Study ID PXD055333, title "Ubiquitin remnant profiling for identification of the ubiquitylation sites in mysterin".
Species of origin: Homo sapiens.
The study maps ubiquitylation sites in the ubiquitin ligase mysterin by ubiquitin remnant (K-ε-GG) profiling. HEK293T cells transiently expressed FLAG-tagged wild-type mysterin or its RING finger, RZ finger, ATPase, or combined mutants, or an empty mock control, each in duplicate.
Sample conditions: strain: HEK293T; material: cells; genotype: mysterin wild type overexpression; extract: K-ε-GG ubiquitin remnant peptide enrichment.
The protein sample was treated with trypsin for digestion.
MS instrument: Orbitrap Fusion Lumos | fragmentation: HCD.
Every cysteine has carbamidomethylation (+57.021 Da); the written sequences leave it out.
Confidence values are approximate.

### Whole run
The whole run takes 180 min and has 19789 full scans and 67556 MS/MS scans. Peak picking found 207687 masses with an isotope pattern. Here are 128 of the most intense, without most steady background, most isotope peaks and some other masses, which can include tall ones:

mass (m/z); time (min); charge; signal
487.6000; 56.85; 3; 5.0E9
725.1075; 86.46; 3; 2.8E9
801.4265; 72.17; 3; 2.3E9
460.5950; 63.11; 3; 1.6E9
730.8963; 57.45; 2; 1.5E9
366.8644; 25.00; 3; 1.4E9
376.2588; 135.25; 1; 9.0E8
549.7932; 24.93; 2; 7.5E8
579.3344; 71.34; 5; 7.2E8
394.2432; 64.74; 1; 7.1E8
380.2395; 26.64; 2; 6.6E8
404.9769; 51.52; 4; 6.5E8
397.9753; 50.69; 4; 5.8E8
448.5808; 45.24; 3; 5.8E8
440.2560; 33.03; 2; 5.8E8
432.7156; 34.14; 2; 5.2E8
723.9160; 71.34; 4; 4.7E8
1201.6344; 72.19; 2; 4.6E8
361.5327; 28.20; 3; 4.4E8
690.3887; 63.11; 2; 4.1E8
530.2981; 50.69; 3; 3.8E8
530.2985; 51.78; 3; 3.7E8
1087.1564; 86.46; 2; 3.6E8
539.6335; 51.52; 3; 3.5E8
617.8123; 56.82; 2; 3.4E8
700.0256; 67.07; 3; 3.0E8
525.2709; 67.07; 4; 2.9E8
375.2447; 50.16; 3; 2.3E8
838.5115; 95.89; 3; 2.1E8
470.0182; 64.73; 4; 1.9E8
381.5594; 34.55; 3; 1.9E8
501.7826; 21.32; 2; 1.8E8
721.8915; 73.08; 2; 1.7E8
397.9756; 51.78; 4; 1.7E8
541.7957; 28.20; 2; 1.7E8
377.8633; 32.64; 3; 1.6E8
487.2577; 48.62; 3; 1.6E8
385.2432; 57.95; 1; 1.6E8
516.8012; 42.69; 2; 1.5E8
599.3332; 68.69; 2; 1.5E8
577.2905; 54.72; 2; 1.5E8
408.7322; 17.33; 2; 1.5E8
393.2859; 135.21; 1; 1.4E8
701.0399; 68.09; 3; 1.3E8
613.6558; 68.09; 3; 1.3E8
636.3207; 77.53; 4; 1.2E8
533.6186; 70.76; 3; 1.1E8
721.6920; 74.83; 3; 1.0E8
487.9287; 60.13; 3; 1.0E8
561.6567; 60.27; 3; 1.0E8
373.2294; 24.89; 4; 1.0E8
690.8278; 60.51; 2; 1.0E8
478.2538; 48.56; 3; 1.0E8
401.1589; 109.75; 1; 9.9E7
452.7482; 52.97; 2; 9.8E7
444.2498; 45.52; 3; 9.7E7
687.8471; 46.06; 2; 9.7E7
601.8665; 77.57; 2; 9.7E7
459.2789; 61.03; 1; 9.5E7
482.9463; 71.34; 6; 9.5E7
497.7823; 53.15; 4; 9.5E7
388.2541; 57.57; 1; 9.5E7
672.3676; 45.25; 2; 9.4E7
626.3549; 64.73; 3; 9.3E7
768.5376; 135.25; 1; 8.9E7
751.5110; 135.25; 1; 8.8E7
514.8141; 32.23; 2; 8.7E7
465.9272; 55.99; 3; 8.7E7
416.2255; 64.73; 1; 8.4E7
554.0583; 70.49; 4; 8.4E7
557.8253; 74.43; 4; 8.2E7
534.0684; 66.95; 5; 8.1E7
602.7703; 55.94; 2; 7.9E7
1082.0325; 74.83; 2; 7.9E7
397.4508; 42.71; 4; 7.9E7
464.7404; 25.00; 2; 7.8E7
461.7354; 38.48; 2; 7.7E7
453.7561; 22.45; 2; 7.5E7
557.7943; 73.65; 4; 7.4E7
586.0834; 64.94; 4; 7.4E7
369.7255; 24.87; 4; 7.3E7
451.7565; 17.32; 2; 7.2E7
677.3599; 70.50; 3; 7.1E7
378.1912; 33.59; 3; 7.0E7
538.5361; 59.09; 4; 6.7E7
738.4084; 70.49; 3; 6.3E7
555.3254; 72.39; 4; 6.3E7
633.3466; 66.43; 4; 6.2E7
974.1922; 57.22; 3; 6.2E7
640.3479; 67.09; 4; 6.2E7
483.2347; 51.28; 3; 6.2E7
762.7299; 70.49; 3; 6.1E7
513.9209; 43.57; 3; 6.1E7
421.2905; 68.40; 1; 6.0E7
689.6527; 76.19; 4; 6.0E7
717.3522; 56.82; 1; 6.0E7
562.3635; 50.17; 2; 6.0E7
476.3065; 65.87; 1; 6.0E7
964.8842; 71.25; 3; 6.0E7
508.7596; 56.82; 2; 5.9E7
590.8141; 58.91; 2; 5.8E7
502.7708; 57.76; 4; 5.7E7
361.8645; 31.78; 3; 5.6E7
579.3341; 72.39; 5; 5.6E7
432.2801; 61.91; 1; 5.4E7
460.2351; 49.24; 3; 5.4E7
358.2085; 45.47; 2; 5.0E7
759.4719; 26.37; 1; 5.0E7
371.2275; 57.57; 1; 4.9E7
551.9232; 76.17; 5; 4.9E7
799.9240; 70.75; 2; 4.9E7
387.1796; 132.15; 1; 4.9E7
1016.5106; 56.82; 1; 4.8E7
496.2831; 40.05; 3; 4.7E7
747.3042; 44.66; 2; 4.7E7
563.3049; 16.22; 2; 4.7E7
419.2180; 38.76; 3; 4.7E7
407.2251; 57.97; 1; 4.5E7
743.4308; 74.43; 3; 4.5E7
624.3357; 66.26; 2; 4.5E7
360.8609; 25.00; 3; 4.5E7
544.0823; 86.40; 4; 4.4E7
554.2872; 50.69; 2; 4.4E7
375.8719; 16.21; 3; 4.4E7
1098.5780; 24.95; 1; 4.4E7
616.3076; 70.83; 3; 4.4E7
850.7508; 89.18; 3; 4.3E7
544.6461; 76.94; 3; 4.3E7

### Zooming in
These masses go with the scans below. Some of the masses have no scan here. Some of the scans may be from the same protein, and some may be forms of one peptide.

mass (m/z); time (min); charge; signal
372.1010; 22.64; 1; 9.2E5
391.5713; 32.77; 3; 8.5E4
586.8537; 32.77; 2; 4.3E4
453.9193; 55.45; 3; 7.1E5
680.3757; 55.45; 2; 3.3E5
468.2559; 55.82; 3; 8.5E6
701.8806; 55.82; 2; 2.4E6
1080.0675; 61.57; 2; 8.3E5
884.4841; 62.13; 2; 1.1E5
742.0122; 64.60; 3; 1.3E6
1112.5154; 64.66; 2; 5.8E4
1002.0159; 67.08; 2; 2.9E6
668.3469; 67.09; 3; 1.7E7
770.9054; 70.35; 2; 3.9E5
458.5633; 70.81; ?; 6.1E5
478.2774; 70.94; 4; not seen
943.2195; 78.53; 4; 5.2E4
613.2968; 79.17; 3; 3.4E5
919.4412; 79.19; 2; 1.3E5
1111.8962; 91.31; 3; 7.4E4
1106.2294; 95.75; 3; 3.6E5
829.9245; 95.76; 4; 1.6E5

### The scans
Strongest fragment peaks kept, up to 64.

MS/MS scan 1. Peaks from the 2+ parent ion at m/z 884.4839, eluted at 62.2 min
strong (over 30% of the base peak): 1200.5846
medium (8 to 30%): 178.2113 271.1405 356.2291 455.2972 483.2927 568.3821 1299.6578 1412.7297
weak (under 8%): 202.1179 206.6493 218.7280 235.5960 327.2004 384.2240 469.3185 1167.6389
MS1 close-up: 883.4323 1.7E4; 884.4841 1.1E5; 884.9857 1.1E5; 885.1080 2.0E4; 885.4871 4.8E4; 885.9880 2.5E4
Annotation: 1200.58: y_10, 1299.66: y_11 +V, 1412.73: y_12 +L, 356.23: b_2 +LK[+114.0429], 469.32: b_3 +L, 568.38: b_4 +V, 455.30: int(K[+114.0429]LV)
Proposed peptides:
1) LK[+114.0429]LVPLNQESVEER	low
Source protein: Nuclear pore complex protein Nup93 (NUP93, Q8N1F7), if the peptide is right

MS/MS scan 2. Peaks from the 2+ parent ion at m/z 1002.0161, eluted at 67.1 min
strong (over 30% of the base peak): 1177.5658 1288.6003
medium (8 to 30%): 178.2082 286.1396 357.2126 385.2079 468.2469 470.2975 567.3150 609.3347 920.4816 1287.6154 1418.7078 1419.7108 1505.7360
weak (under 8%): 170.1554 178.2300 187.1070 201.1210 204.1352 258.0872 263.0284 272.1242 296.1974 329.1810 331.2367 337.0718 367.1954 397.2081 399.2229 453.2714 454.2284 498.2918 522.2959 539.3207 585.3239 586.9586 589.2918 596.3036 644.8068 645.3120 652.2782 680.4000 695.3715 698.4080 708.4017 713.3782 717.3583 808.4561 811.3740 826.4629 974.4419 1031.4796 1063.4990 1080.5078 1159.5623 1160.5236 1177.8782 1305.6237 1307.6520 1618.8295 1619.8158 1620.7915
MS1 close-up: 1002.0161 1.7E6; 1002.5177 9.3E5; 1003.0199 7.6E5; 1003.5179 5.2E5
Annotation: 204.14: y_2 +GK, 367.20: y_3 +Y, 609.33: y_4 +K[+114.0429], 708.40: y_5 +V, 920.48: y_7 +PD, 1080.51: y_8 +C, 1177.57: y_9 +P, 589.29: y_9^2, 1305.62: y_10 +Q, 1418.71: y_11 +I, 1505.74: y_12 +S, 1618.83: y_13 +I, 286.14: b_3 +LGD, 385.21: b_4 +V, 498.29: b_5 +I, 585.32: b_6 +S, 698.41: b_7 +I, 826.46: b_8 +Q, 187.11: y_2-NH3, 1159.56: y_9-H2O, 1287.62: y_10-H2O, 1288.60: y_10-NH3, 644.81: y_10-NH3^2, 567.32: b_6-H2O, 680.40: b_7-H2O, 808.46: b_8-H2O, 1619.82: b_14-NH3, 357.21: a_4, 470.30: a_5, 201.12: int(IS), 272.12: int(GDV), 329.18: int(SIQ), 717.36: int(PDVK[+114.0429]Y), 811.37: int(PCPDVK[+114.0429]), 645.31: y_10-NH3^2+i, 1419.71: y_11+i
Proposed peptides:
1) LGDVISIQPCPDVK[+114.0429]YGK	very high
Source protein: Transitional endoplasmic reticulum ATPase (VCP, P55072)

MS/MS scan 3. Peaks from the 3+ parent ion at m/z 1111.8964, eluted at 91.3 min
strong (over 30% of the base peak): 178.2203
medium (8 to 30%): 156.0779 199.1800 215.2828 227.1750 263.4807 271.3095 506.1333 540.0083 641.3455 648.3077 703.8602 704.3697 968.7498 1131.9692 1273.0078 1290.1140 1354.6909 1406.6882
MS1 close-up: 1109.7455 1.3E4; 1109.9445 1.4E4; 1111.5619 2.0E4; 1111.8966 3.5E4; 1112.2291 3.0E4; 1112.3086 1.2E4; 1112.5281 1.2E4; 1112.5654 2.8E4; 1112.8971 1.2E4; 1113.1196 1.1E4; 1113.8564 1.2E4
Annotation: 1406.69: y_10, 703.86: y_10^2, 1290.11: y_21^2, 227.18: b_2 +LI, 641.35: b_6, 199.18: a_2
Proposed peptides:
1) LIVDEAINEDNSVVSLSQPK[+114.0429]M[+15.9949]DELQLFR as its M+1 isotope	low
Source protein: Transitional endoplasmic reticulum ATPase (VCP, P55072), if the peptide is right

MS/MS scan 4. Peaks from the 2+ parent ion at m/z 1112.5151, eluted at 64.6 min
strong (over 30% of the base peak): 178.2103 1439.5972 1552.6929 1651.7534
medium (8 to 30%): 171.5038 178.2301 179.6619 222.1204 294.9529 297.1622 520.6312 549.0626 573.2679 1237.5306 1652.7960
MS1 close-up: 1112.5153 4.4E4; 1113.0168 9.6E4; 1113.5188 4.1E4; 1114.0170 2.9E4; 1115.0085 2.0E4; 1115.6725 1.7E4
Annotation: 1237.53: y_9, 1439.60: y_11 +SD, 1552.69: y_12 +L, 1651.75: y_13 +V, 573.27: b_5
Proposed peptides:
1) EAVCIVLSDDTCSDEK[+114.0429]IR	low
Source protein: Transitional endoplasmic reticulum ATPase (VCP, P55072), if the peptide is right

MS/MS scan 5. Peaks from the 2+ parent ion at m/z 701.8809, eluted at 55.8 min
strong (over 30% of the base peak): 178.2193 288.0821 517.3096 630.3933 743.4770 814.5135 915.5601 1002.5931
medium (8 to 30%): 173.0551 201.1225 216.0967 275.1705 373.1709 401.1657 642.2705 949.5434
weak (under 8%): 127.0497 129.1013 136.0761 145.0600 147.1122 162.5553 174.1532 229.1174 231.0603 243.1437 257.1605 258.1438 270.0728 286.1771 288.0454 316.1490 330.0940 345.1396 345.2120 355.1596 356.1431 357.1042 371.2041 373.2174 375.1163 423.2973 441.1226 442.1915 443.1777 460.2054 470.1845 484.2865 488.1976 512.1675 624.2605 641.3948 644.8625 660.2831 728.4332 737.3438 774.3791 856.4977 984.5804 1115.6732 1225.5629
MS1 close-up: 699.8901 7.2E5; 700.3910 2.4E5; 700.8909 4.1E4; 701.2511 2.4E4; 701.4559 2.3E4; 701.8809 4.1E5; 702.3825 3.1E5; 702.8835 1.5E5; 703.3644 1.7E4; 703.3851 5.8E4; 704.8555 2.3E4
Annotation: 147.11: y_1 +K, 275.17: y_2 +Q, 517.31: y_3 +K[+114.0429], 630.39: y_4 +L, 743.48: y_5 +I, 814.51: y_6 +A, 915.56: y_7 +T, 1002.59: y_8 +S, 1115.67: y_9 +L, 173.06: b_2 +GD, 288.08: b_3 +D, 401.17: b_4 +L, 488.20: b_5 +S, 660.28: b_7 +TA, 129.10: y_1-H2O, 257.16: y_2-H2O, 258.14: y_2-NH3, 984.58: y_8-H2O, 270.07: b_3-H2O, 470.18: b_5-H2O, 642.27: b_7-H2O, 145.06: a_2, 373.17: a_4, 460.21: a_5, 201.12: int(LS), 229.12: int(DL), 231.06: int(DD), 286.18: int(TAI), 316.15: int(DLS), 371.20: int(K[+114.0429]Q), 484.29: int(LK[+114.0429]Q)
Proposed peptides:
1) GDDLSTAILK[+114.0429]QK	very high
Source protein: Transitional endoplasmic reticulum ATPase (VCP, P55072)

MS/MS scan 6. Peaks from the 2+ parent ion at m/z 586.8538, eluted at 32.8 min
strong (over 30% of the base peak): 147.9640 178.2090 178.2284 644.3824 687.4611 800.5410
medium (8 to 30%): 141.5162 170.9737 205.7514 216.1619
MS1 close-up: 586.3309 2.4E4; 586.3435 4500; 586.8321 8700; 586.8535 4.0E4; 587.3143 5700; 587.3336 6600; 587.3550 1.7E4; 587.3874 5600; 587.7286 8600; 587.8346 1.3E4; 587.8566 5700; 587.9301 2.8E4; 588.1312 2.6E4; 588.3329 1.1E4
Annotation: 687.46: y_5, 800.54: y_6 +L
Proposed peptides:
1) GDTVLLK[+114.0429]GKK	very low
2) GDTVLLKGK[+114.0429]K	very low
3) GDTVLLKGKK[+114.0429]	very low
Source protein: Transitional endoplasmic reticulum ATPase (VCP, P55072), if the peptide is right

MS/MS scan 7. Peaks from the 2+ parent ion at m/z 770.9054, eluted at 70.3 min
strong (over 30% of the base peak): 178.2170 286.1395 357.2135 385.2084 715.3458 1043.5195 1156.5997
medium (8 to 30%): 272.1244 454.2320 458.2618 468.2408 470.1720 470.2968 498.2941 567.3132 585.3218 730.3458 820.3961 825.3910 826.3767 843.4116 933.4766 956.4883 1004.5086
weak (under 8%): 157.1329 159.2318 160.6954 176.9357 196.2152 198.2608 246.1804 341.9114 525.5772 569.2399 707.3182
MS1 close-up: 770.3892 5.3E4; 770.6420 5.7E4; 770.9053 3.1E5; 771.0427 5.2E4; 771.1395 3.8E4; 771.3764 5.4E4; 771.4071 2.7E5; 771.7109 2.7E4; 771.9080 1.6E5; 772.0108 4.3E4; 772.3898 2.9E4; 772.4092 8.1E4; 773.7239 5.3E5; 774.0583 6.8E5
Against scan 2, this peptide measures about 462.22 Da lighter. The peaks in common include that scan's b_3, b_4, b_5 and b_6. Shifted by that mass: scan 2's y_5 to 246.18 (y_2 here), y_7 to 458.26 (y_4 here), y_9 to 715.35 (y_6 here), y_10 to 843.41 (y_7 here), y_11 to 956.49 (y_8 here).
Annotation: 246.18: y_2 +VK, 458.26: y_4 +PD, 715.35: y_6 +PC, 843.41: y_7 +Q, 956.49: y_8 +I, 1043.52: y_9 +S, 1156.60: y_10 +I, 286.14: b_3 +LGD, 385.21: b_4 +V, 498.29: b_5 +I, 585.32: b_6 +S, 825.39: y_7-H2O, 826.38: y_7-NH3, 567.31: b_6-H2O, 357.21: a_4, 470.30: a_5, 272.12: int(GDV), 470.17: int(PCPD), 569.24: int(PCPDV)
Proposed peptides:
1) LGDVISIQPCPDVK	very high
Source protein: Transitional endoplasmic reticulum ATPase (VCP, P55072)

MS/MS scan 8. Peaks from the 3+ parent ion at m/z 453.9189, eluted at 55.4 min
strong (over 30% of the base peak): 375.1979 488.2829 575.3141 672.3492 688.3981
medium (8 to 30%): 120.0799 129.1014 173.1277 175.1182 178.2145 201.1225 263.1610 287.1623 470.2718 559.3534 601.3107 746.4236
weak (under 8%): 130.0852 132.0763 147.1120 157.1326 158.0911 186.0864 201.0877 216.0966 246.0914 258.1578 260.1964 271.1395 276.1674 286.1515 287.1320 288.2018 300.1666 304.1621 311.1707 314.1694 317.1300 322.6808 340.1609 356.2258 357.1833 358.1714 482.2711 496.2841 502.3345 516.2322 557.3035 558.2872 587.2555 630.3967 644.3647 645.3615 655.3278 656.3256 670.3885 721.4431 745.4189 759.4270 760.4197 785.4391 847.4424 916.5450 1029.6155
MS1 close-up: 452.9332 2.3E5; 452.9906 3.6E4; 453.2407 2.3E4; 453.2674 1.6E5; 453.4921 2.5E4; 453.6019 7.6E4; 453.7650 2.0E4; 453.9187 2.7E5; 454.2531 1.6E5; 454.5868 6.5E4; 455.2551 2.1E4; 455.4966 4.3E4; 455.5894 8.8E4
Annotation: 175.12: y_1 +R, 304.16: y_2 +E, 375.20: y_3 +A, 488.28: y_4 +I, 575.31: y_5 +S, 688.40: y_6 +L, 759.43: y_7 +A, 356.23: b_2 +LK[+114.0429], 470.27: b_3 +N, 601.31: b_4 +M, 672.35: b_5 +A, 785.44: b_6 +L, 158.09: y_1-NH3, 286.15: y_2-H2O, 287.13: y_2-NH3, 357.18: y_3-H2O, 358.17: y_3-NH3, 557.30: y_5-H2O, 558.29: y_5-NH3, 670.39: y_6-H2O, 655.33: b_5-NH3, 173.13: int(LS-CO), 201.09: int(AE), 201.12: int(LS), 246.09: int(NM), 314.17: int(IAE), 317.13: int(NMA)
Proposed peptides:
1) LK[+114.0429]NMALSIAER	very high
Source protein: Nuclear pore complex protein Nup93 (NUP93, Q8N1F7)

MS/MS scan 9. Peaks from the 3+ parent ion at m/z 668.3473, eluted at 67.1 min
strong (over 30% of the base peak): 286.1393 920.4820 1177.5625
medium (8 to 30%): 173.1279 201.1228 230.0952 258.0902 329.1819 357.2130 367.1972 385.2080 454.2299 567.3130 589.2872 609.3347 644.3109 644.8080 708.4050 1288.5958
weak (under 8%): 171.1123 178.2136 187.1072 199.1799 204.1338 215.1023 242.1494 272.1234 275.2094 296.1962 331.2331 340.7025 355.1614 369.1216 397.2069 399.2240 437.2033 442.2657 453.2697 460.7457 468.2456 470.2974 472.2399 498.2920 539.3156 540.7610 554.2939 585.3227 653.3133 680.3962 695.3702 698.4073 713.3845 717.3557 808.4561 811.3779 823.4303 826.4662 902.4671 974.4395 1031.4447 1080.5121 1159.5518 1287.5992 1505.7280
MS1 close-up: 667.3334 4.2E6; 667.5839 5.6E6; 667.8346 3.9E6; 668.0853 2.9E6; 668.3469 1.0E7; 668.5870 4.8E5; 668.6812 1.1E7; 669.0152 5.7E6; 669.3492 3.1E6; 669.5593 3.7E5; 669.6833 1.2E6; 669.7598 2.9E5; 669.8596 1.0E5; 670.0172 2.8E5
The same neutral mass as scan 2, at another charge and at about the same time. The peaks in common include scan 2's y_3, y_4, y_5, y_7, y_8, y_9, y_9^2 and y_12.
Annotation: 204.13: y_2 +GK, 367.20: y_3 +Y, 609.33: y_4 +K[+114.0429], 708.41: y_5 +V, 823.43: y_6 +D, 920.48: y_7 +P, 460.75: y_7^2, 1080.51: y_8 +C, 540.76: y_8^2, 1177.56: y_9 +P, 589.29: y_9^2, 653.31: y_10^2 +Q, 1505.73: y_12 +SI, 171.11: b_2 +LG, 286.14: b_3 +D, 385.21: b_4 +V, 498.29: b_5 +I, 585.32: b_6 +S, 698.41: b_7 +I, 826.47: b_8 +Q, 187.11: y_2-NH3, 902.47: y_7-H2O, 1159.55: y_9-H2O, 1288.60: y_10-NH3, 644.31: y_10-H2O^2, 644.81: y_10-NH3^2, 567.31: b_6-H2O, 680.40: b_7-H2O, 808.46: b_8-H2O, 357.21: a_4, 470.30: a_5, 173.13: int(IS-CO), 201.12: int(IS), 215.10: int(DV), 230.10: int(PC-CO), 242.15: int(IQ), 258.09: int(PC), 272.12: int(GDV), 329.18: int(SIQ), 442.27: int(ISIQ), 554.29: int(PDVK[+114.0429]), 717.36: int(PDVK[+114.0429]Y), 811.38: int(PCPDVK[+114.0429])
Proposed peptides:
1) LGDVISIQPCPDVK[+114.0429]YGK	very high
Source protein: Transitional endoplasmic reticulum ATPase (VCP, P55072)

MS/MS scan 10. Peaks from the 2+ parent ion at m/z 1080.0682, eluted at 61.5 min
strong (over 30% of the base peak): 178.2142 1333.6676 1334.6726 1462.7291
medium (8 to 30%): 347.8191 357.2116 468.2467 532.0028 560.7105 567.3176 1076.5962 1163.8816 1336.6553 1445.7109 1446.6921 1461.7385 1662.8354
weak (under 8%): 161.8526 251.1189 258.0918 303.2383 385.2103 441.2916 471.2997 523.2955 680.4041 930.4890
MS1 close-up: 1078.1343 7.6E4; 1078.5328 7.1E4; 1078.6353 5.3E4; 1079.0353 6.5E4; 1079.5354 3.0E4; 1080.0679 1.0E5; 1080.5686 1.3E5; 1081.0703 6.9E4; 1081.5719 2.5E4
Compared with scan 9, the neutral mass is about 156.10 Da heavier. Recurring here: scan 9's b_4. Shifted by that mass: scan 9's y_3 to 523.30 (y_4 here), y_7 to 1076.60 (y_8 here), y_9 to 1333.67 (y_10 here).
Annotation: 523.30: y_4, 1076.60: y_8, 1333.67: y_10 +PC, 1461.74: y_11 +Q, 385.21: b_4, 567.32: b_6-H2O, 680.40: b_7-H2O
Proposed peptides:
1) LGDVISIQPCPDVK[+114.0429]YGKR	moderate
2) LGDVISIQPCPDVKYGK[+114.0429]R	very low
Source protein: Transitional endoplasmic reticulum ATPase (VCP, P55072)

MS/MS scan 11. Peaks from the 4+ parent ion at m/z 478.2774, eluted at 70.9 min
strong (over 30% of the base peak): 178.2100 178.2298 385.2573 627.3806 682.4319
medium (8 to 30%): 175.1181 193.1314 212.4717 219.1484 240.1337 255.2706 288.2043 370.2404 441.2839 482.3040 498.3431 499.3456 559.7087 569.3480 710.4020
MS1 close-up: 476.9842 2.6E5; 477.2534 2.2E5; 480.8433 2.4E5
Annotation: 175.12: y_1 +R, 288.20: y_2 +L, 385.26: y_3 +P, 193.13: y_3^2, 498.34: y_4 +L, 627.38: y_5 +E, 370.24: b_3 +KQL, 441.28: b_4 +A, 569.35: b_5 +Q, 682.43: b_6 +I, 240.13: b_2-NH3
Proposed peptides:
1) KQLAQIK[+114.0429]EMVELPLR	very high
Source protein: Transitional endoplasmic reticulum ATPase (VCP, P55072)

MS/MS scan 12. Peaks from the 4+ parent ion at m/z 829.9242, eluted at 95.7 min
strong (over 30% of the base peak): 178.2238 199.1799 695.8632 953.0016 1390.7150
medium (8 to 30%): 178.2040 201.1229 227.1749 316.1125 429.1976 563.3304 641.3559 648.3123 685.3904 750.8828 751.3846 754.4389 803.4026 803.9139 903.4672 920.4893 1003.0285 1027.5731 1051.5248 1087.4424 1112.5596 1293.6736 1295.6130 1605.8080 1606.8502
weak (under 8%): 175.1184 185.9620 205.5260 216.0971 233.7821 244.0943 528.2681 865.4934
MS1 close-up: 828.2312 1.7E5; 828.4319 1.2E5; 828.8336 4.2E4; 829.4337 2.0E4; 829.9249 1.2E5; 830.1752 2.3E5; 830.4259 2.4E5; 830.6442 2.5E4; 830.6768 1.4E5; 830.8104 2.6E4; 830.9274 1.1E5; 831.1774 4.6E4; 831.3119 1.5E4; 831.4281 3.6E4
Annotation: 175.12: y_1 +R, 563.33: y_4 +QLF, 920.49: y_7 +DEL, 1051.52: y_8 +M, 1293.67: y_9 +K[+114.0429], 1390.72: y_10 +P, 695.86: y_10^2, 1605.81: y_12 +SQ, 803.40: y_12^2, 903.47: y_14^2 +SL, 953.00: y_15^2 +V, 227.17: b_2 +LI, 641.36: b_6, 754.44: b_7 +I, 1112.56: b_10 +NED, 750.88: y_11-H2O^2, 751.38: y_11-NH3^2, 1295.61: b_12-H2O, 199.18: a_2, 201.12: int(SL), 216.10: int(SQ), 244.09: int(NE), 316.11: int(DEA), 429.20: int(DEAI)
Proposed peptides:
1) LIVDEAINEDNSVVSLSQPK[+114.0429]MDELQLFR	high
Source protein: Transitional endoplasmic reticulum ATPase (VCP, P55072)

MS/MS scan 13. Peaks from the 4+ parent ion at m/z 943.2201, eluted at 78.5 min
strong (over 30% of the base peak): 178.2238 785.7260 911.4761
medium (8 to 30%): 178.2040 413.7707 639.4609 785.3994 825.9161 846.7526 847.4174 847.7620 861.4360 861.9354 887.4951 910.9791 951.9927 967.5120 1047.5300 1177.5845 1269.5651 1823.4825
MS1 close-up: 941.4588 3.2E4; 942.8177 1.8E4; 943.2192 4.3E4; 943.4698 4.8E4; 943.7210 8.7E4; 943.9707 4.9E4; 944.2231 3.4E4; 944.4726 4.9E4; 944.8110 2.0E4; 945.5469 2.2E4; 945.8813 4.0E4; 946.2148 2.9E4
Annotation: 825.92: y_14^2, 861.44: y_15^2 +A, 910.98: y_16^2 +V, 967.51: y_17^2 +I, 1047.53: y_18^2 +C, 1177.58: y_20^2 +PY, 785.40: y_20^3, 846.75: y_22^3 +PS, 887.50: b_7, 861.94: y_15^2+i, 911.48: y_16^2+i
Proposed peptides:
1) AVEFK[+114.0429]VVETDPSPYCIVAPDTVIHCEGEPIKR	high
Source protein: Transitional endoplasmic reticulum ATPase (VCP, P55072)

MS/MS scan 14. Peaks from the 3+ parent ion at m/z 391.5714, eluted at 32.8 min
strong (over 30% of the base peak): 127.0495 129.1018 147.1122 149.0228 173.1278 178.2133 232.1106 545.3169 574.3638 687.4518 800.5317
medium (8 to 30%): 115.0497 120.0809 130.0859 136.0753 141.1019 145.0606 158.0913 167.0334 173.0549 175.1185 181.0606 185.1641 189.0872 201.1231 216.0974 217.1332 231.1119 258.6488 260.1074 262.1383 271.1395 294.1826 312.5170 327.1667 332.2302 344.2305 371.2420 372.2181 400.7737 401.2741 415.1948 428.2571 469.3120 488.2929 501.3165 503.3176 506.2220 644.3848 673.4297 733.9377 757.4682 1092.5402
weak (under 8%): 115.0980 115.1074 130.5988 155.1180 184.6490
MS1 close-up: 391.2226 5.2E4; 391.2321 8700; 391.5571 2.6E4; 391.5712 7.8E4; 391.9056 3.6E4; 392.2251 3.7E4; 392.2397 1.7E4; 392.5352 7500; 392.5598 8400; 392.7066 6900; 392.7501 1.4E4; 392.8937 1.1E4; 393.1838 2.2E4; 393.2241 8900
Annotation: 147.11: y_1 +K, 332.23: y_3 +GK, 574.36: y_4 +K[+114.0429], 687.45: y_5 +L, 344.23: y_5^2, 800.53: y_6 +L, 400.77: y_6^2, 173.05: b_2 +GD, 129.10: y_1-H2O, 130.09: y_1-NH3, 145.06: a_2, 469.31: int(LLK[+114.0429]), 401.27: y_6^2+i
Proposed peptides:
1) GDTVLLK[+114.0429]GKK	high
2) GDTVLLKGK[+114.0429]K	very low
Source protein: Transitional endoplasmic reticulum ATPase (VCP, P55072)

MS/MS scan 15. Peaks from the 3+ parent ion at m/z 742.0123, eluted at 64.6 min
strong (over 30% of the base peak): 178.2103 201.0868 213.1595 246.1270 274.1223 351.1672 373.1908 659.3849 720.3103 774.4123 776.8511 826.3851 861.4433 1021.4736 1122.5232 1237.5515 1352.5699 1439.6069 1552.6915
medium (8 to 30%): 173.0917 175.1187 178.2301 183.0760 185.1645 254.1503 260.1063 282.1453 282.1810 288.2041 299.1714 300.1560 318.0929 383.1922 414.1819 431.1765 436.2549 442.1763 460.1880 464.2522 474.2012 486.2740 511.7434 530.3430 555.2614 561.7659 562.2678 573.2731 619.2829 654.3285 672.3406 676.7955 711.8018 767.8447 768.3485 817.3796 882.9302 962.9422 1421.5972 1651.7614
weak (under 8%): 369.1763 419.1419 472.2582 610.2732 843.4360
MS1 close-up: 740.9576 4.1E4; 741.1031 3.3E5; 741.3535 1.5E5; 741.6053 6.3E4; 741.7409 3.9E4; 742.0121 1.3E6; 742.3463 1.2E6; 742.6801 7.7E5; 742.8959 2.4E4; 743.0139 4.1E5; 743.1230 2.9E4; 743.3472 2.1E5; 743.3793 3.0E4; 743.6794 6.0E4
Annotation: 175.12: y_1 +R, 288.20: y_2 +I, 530.34: y_3 +K[+114.0429], 659.38: y_4 +E, 774.41: y_5 +D, 861.44: y_6 +S, 1021.47: y_7 +C, 1122.52: y_8 +T, 561.77: y_8^2, 1237.55: y_9 +D, 619.28: y_9^2, 1352.57: y_10 +D, 676.80: y_10^2, 1439.61: y_11 +S, 720.31: y_11^2, 1552.69: y_12 +L, 776.85: y_12^2, 1651.76: y_13 +V, 826.39: y_13^2, 882.93: y_14^2 +I, 962.94: y_15^2 +C, 201.09: b_2 +EA, 300.16: b_3 +V, 460.19: b_4 +C, 573.27: b_5 +I, 672.34: b_6 +V, 843.44: y_6-H2O, 610.27: y_9-H2O^2, 1421.60: y_11-H2O, 711.80: y_11-NH3^2, 767.84: y_12-H2O^2, 817.38: y_13-H2O^2, 183.08: b_2-H2O, 282.15: b_3-H2O, 442.18: b_4-H2O, 555.26: b_5-H2O, 654.33: b_6-H2O, 173.09: a_2, 185.16: int(IV-CO), 213.16: int(IV), 246.13: int(CI-CO), 260.11: int(VC), 274.12: int(CI), 318.09: int(SDD), 373.19: int(VCI), 419.14: int(SDDT), 431.18: int(LSDD), 472.26: int(VCIV), 486.27: int(CIVL), 562.27: y_8^2+i, 768.35: y_12-H2O^2+i
Proposed peptides:
1) EAVCIVLSDDTCSDEK[+114.0429]IR	very high
Source protein: Transitional endoplasmic reticulum ATPase (VCP, P55072)

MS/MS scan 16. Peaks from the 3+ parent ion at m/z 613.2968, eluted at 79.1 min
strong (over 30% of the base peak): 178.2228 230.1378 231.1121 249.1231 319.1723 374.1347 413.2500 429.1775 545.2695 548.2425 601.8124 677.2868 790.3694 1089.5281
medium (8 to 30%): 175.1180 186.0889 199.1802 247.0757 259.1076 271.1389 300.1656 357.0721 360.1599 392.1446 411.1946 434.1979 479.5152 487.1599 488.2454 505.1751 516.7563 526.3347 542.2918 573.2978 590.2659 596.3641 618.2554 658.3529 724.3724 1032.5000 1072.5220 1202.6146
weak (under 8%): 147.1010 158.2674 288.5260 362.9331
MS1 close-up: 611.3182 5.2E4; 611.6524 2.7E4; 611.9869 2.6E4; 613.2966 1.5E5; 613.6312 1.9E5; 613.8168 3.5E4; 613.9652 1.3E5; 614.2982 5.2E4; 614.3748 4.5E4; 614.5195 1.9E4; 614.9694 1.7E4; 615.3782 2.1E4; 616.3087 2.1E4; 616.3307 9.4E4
Annotation: 175.12: y_1 +R, 319.17: y_3 +GS, 434.20: y_4 +D, 548.24: y_5 +N, 677.29: y_6 +E, 790.37: y_7 +L, 1032.50: y_8 +K[+114.0429], 516.76: y_8^2, 1089.53: y_9 +G, 545.27: y_9^2, 1202.61: y_10 +L, 601.81: y_10^2, 658.35: y_11^2 +I, 392.14: b_3 +EFD, 259.11: b_2-H2O, 374.13: b_3-H2O, 505.18: b_4-H2O, 618.26: b_5-H2O, 249.12: a_2, 247.08: int(DM), 300.17: int(GK[+114.0429]), 360.16: int(DMI), 413.25: int(LGK[+114.0429]), 526.33: int(ILGK[+114.0429]), 542.29: int(GK[+114.0429]LE)
Proposed peptides:
1) EFDMILGK[+114.0429]LENDGSR	very high
Source protein: Nuclear pore complex protein Nup93 (NUP93, Q8N1F7)

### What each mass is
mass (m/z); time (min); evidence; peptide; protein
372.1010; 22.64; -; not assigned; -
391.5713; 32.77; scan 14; GDTVLLK[+114.0429]GKK (site uncertain); VCP
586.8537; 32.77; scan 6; GDTVLLK[+114.0429]GKK (only a guess); VCP, if the peptide is right
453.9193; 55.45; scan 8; LK[+114.0429]NMALSIAER; NUP93
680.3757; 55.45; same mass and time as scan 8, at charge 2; LK[+114.0429]NMALSIAER; NUP93
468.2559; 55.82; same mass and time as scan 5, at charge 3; GDDLSTAILK[+114.0429]QK; VCP
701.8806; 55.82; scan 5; GDDLSTAILK[+114.0429]QK; VCP
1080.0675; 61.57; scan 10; LGDVISIQPCPDVK[+114.0429]YGKR (site uncertain); VCP
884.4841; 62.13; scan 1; LK[+114.0429]LVPLNQESVEER (uncertain); NUP93, if the peptide is right
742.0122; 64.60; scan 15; EAVCIVLSDDTCSDEK[+114.0429]IR; VCP
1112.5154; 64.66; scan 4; EAVCIVLSDDTCSDEK[+114.0429]IR (uncertain); VCP, if the peptide is right
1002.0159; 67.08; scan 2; LGDVISIQPCPDVK[+114.0429]YGK; VCP
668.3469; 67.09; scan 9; LGDVISIQPCPDVK[+114.0429]YGK; VCP
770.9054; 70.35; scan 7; LGDVISIQPCPDVK; VCP
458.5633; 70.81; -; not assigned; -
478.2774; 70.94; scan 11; KQLAQIK[+114.0429]EMVELPLR; VCP
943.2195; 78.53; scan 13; AVEFK[+114.0429]VVETDPSPYCIVAPDTVIHCEGEPIKR; VCP
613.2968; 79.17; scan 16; EFDMILGK[+114.0429]LENDGSR; NUP93
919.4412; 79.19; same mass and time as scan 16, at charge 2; EFDMILGK[+114.0429]LENDGSR; NUP93
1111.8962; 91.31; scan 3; LIVDEAINEDNSVVSLSQPK[+114.0429]M[+15.9949]DELQLFR as its M+1 isotope (uncertain); VCP, if the peptide is right
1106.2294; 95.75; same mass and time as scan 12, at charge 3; LIVDEAINEDNSVVSLSQPK[+114.0429]MDELQLFR; VCP
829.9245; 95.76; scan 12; LIVDEAINEDNSVVSLSQPK[+114.0429]MDELQLFR; VCP

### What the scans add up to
- Scans 2, 5, 7, 9, 10, 11, 12, 13, 14 and 15: 9 peptides of Transitional endoplasmic reticulum ATPase (VCP, P55072). These scans cover residues 9-20, 26-63, 66-83, 96-113, 160-191 and 211-225 of its 806 residues. Scans 3, 4 and 6 may belong here too.
- Scans 8 and 16: 2 peptides of Nuclear pore complex protein Nup93 (NUP93, Q8N1F7). These scans cover residues 579-593 and 663-673 of its 819 residues. Scan 1 may belong here too.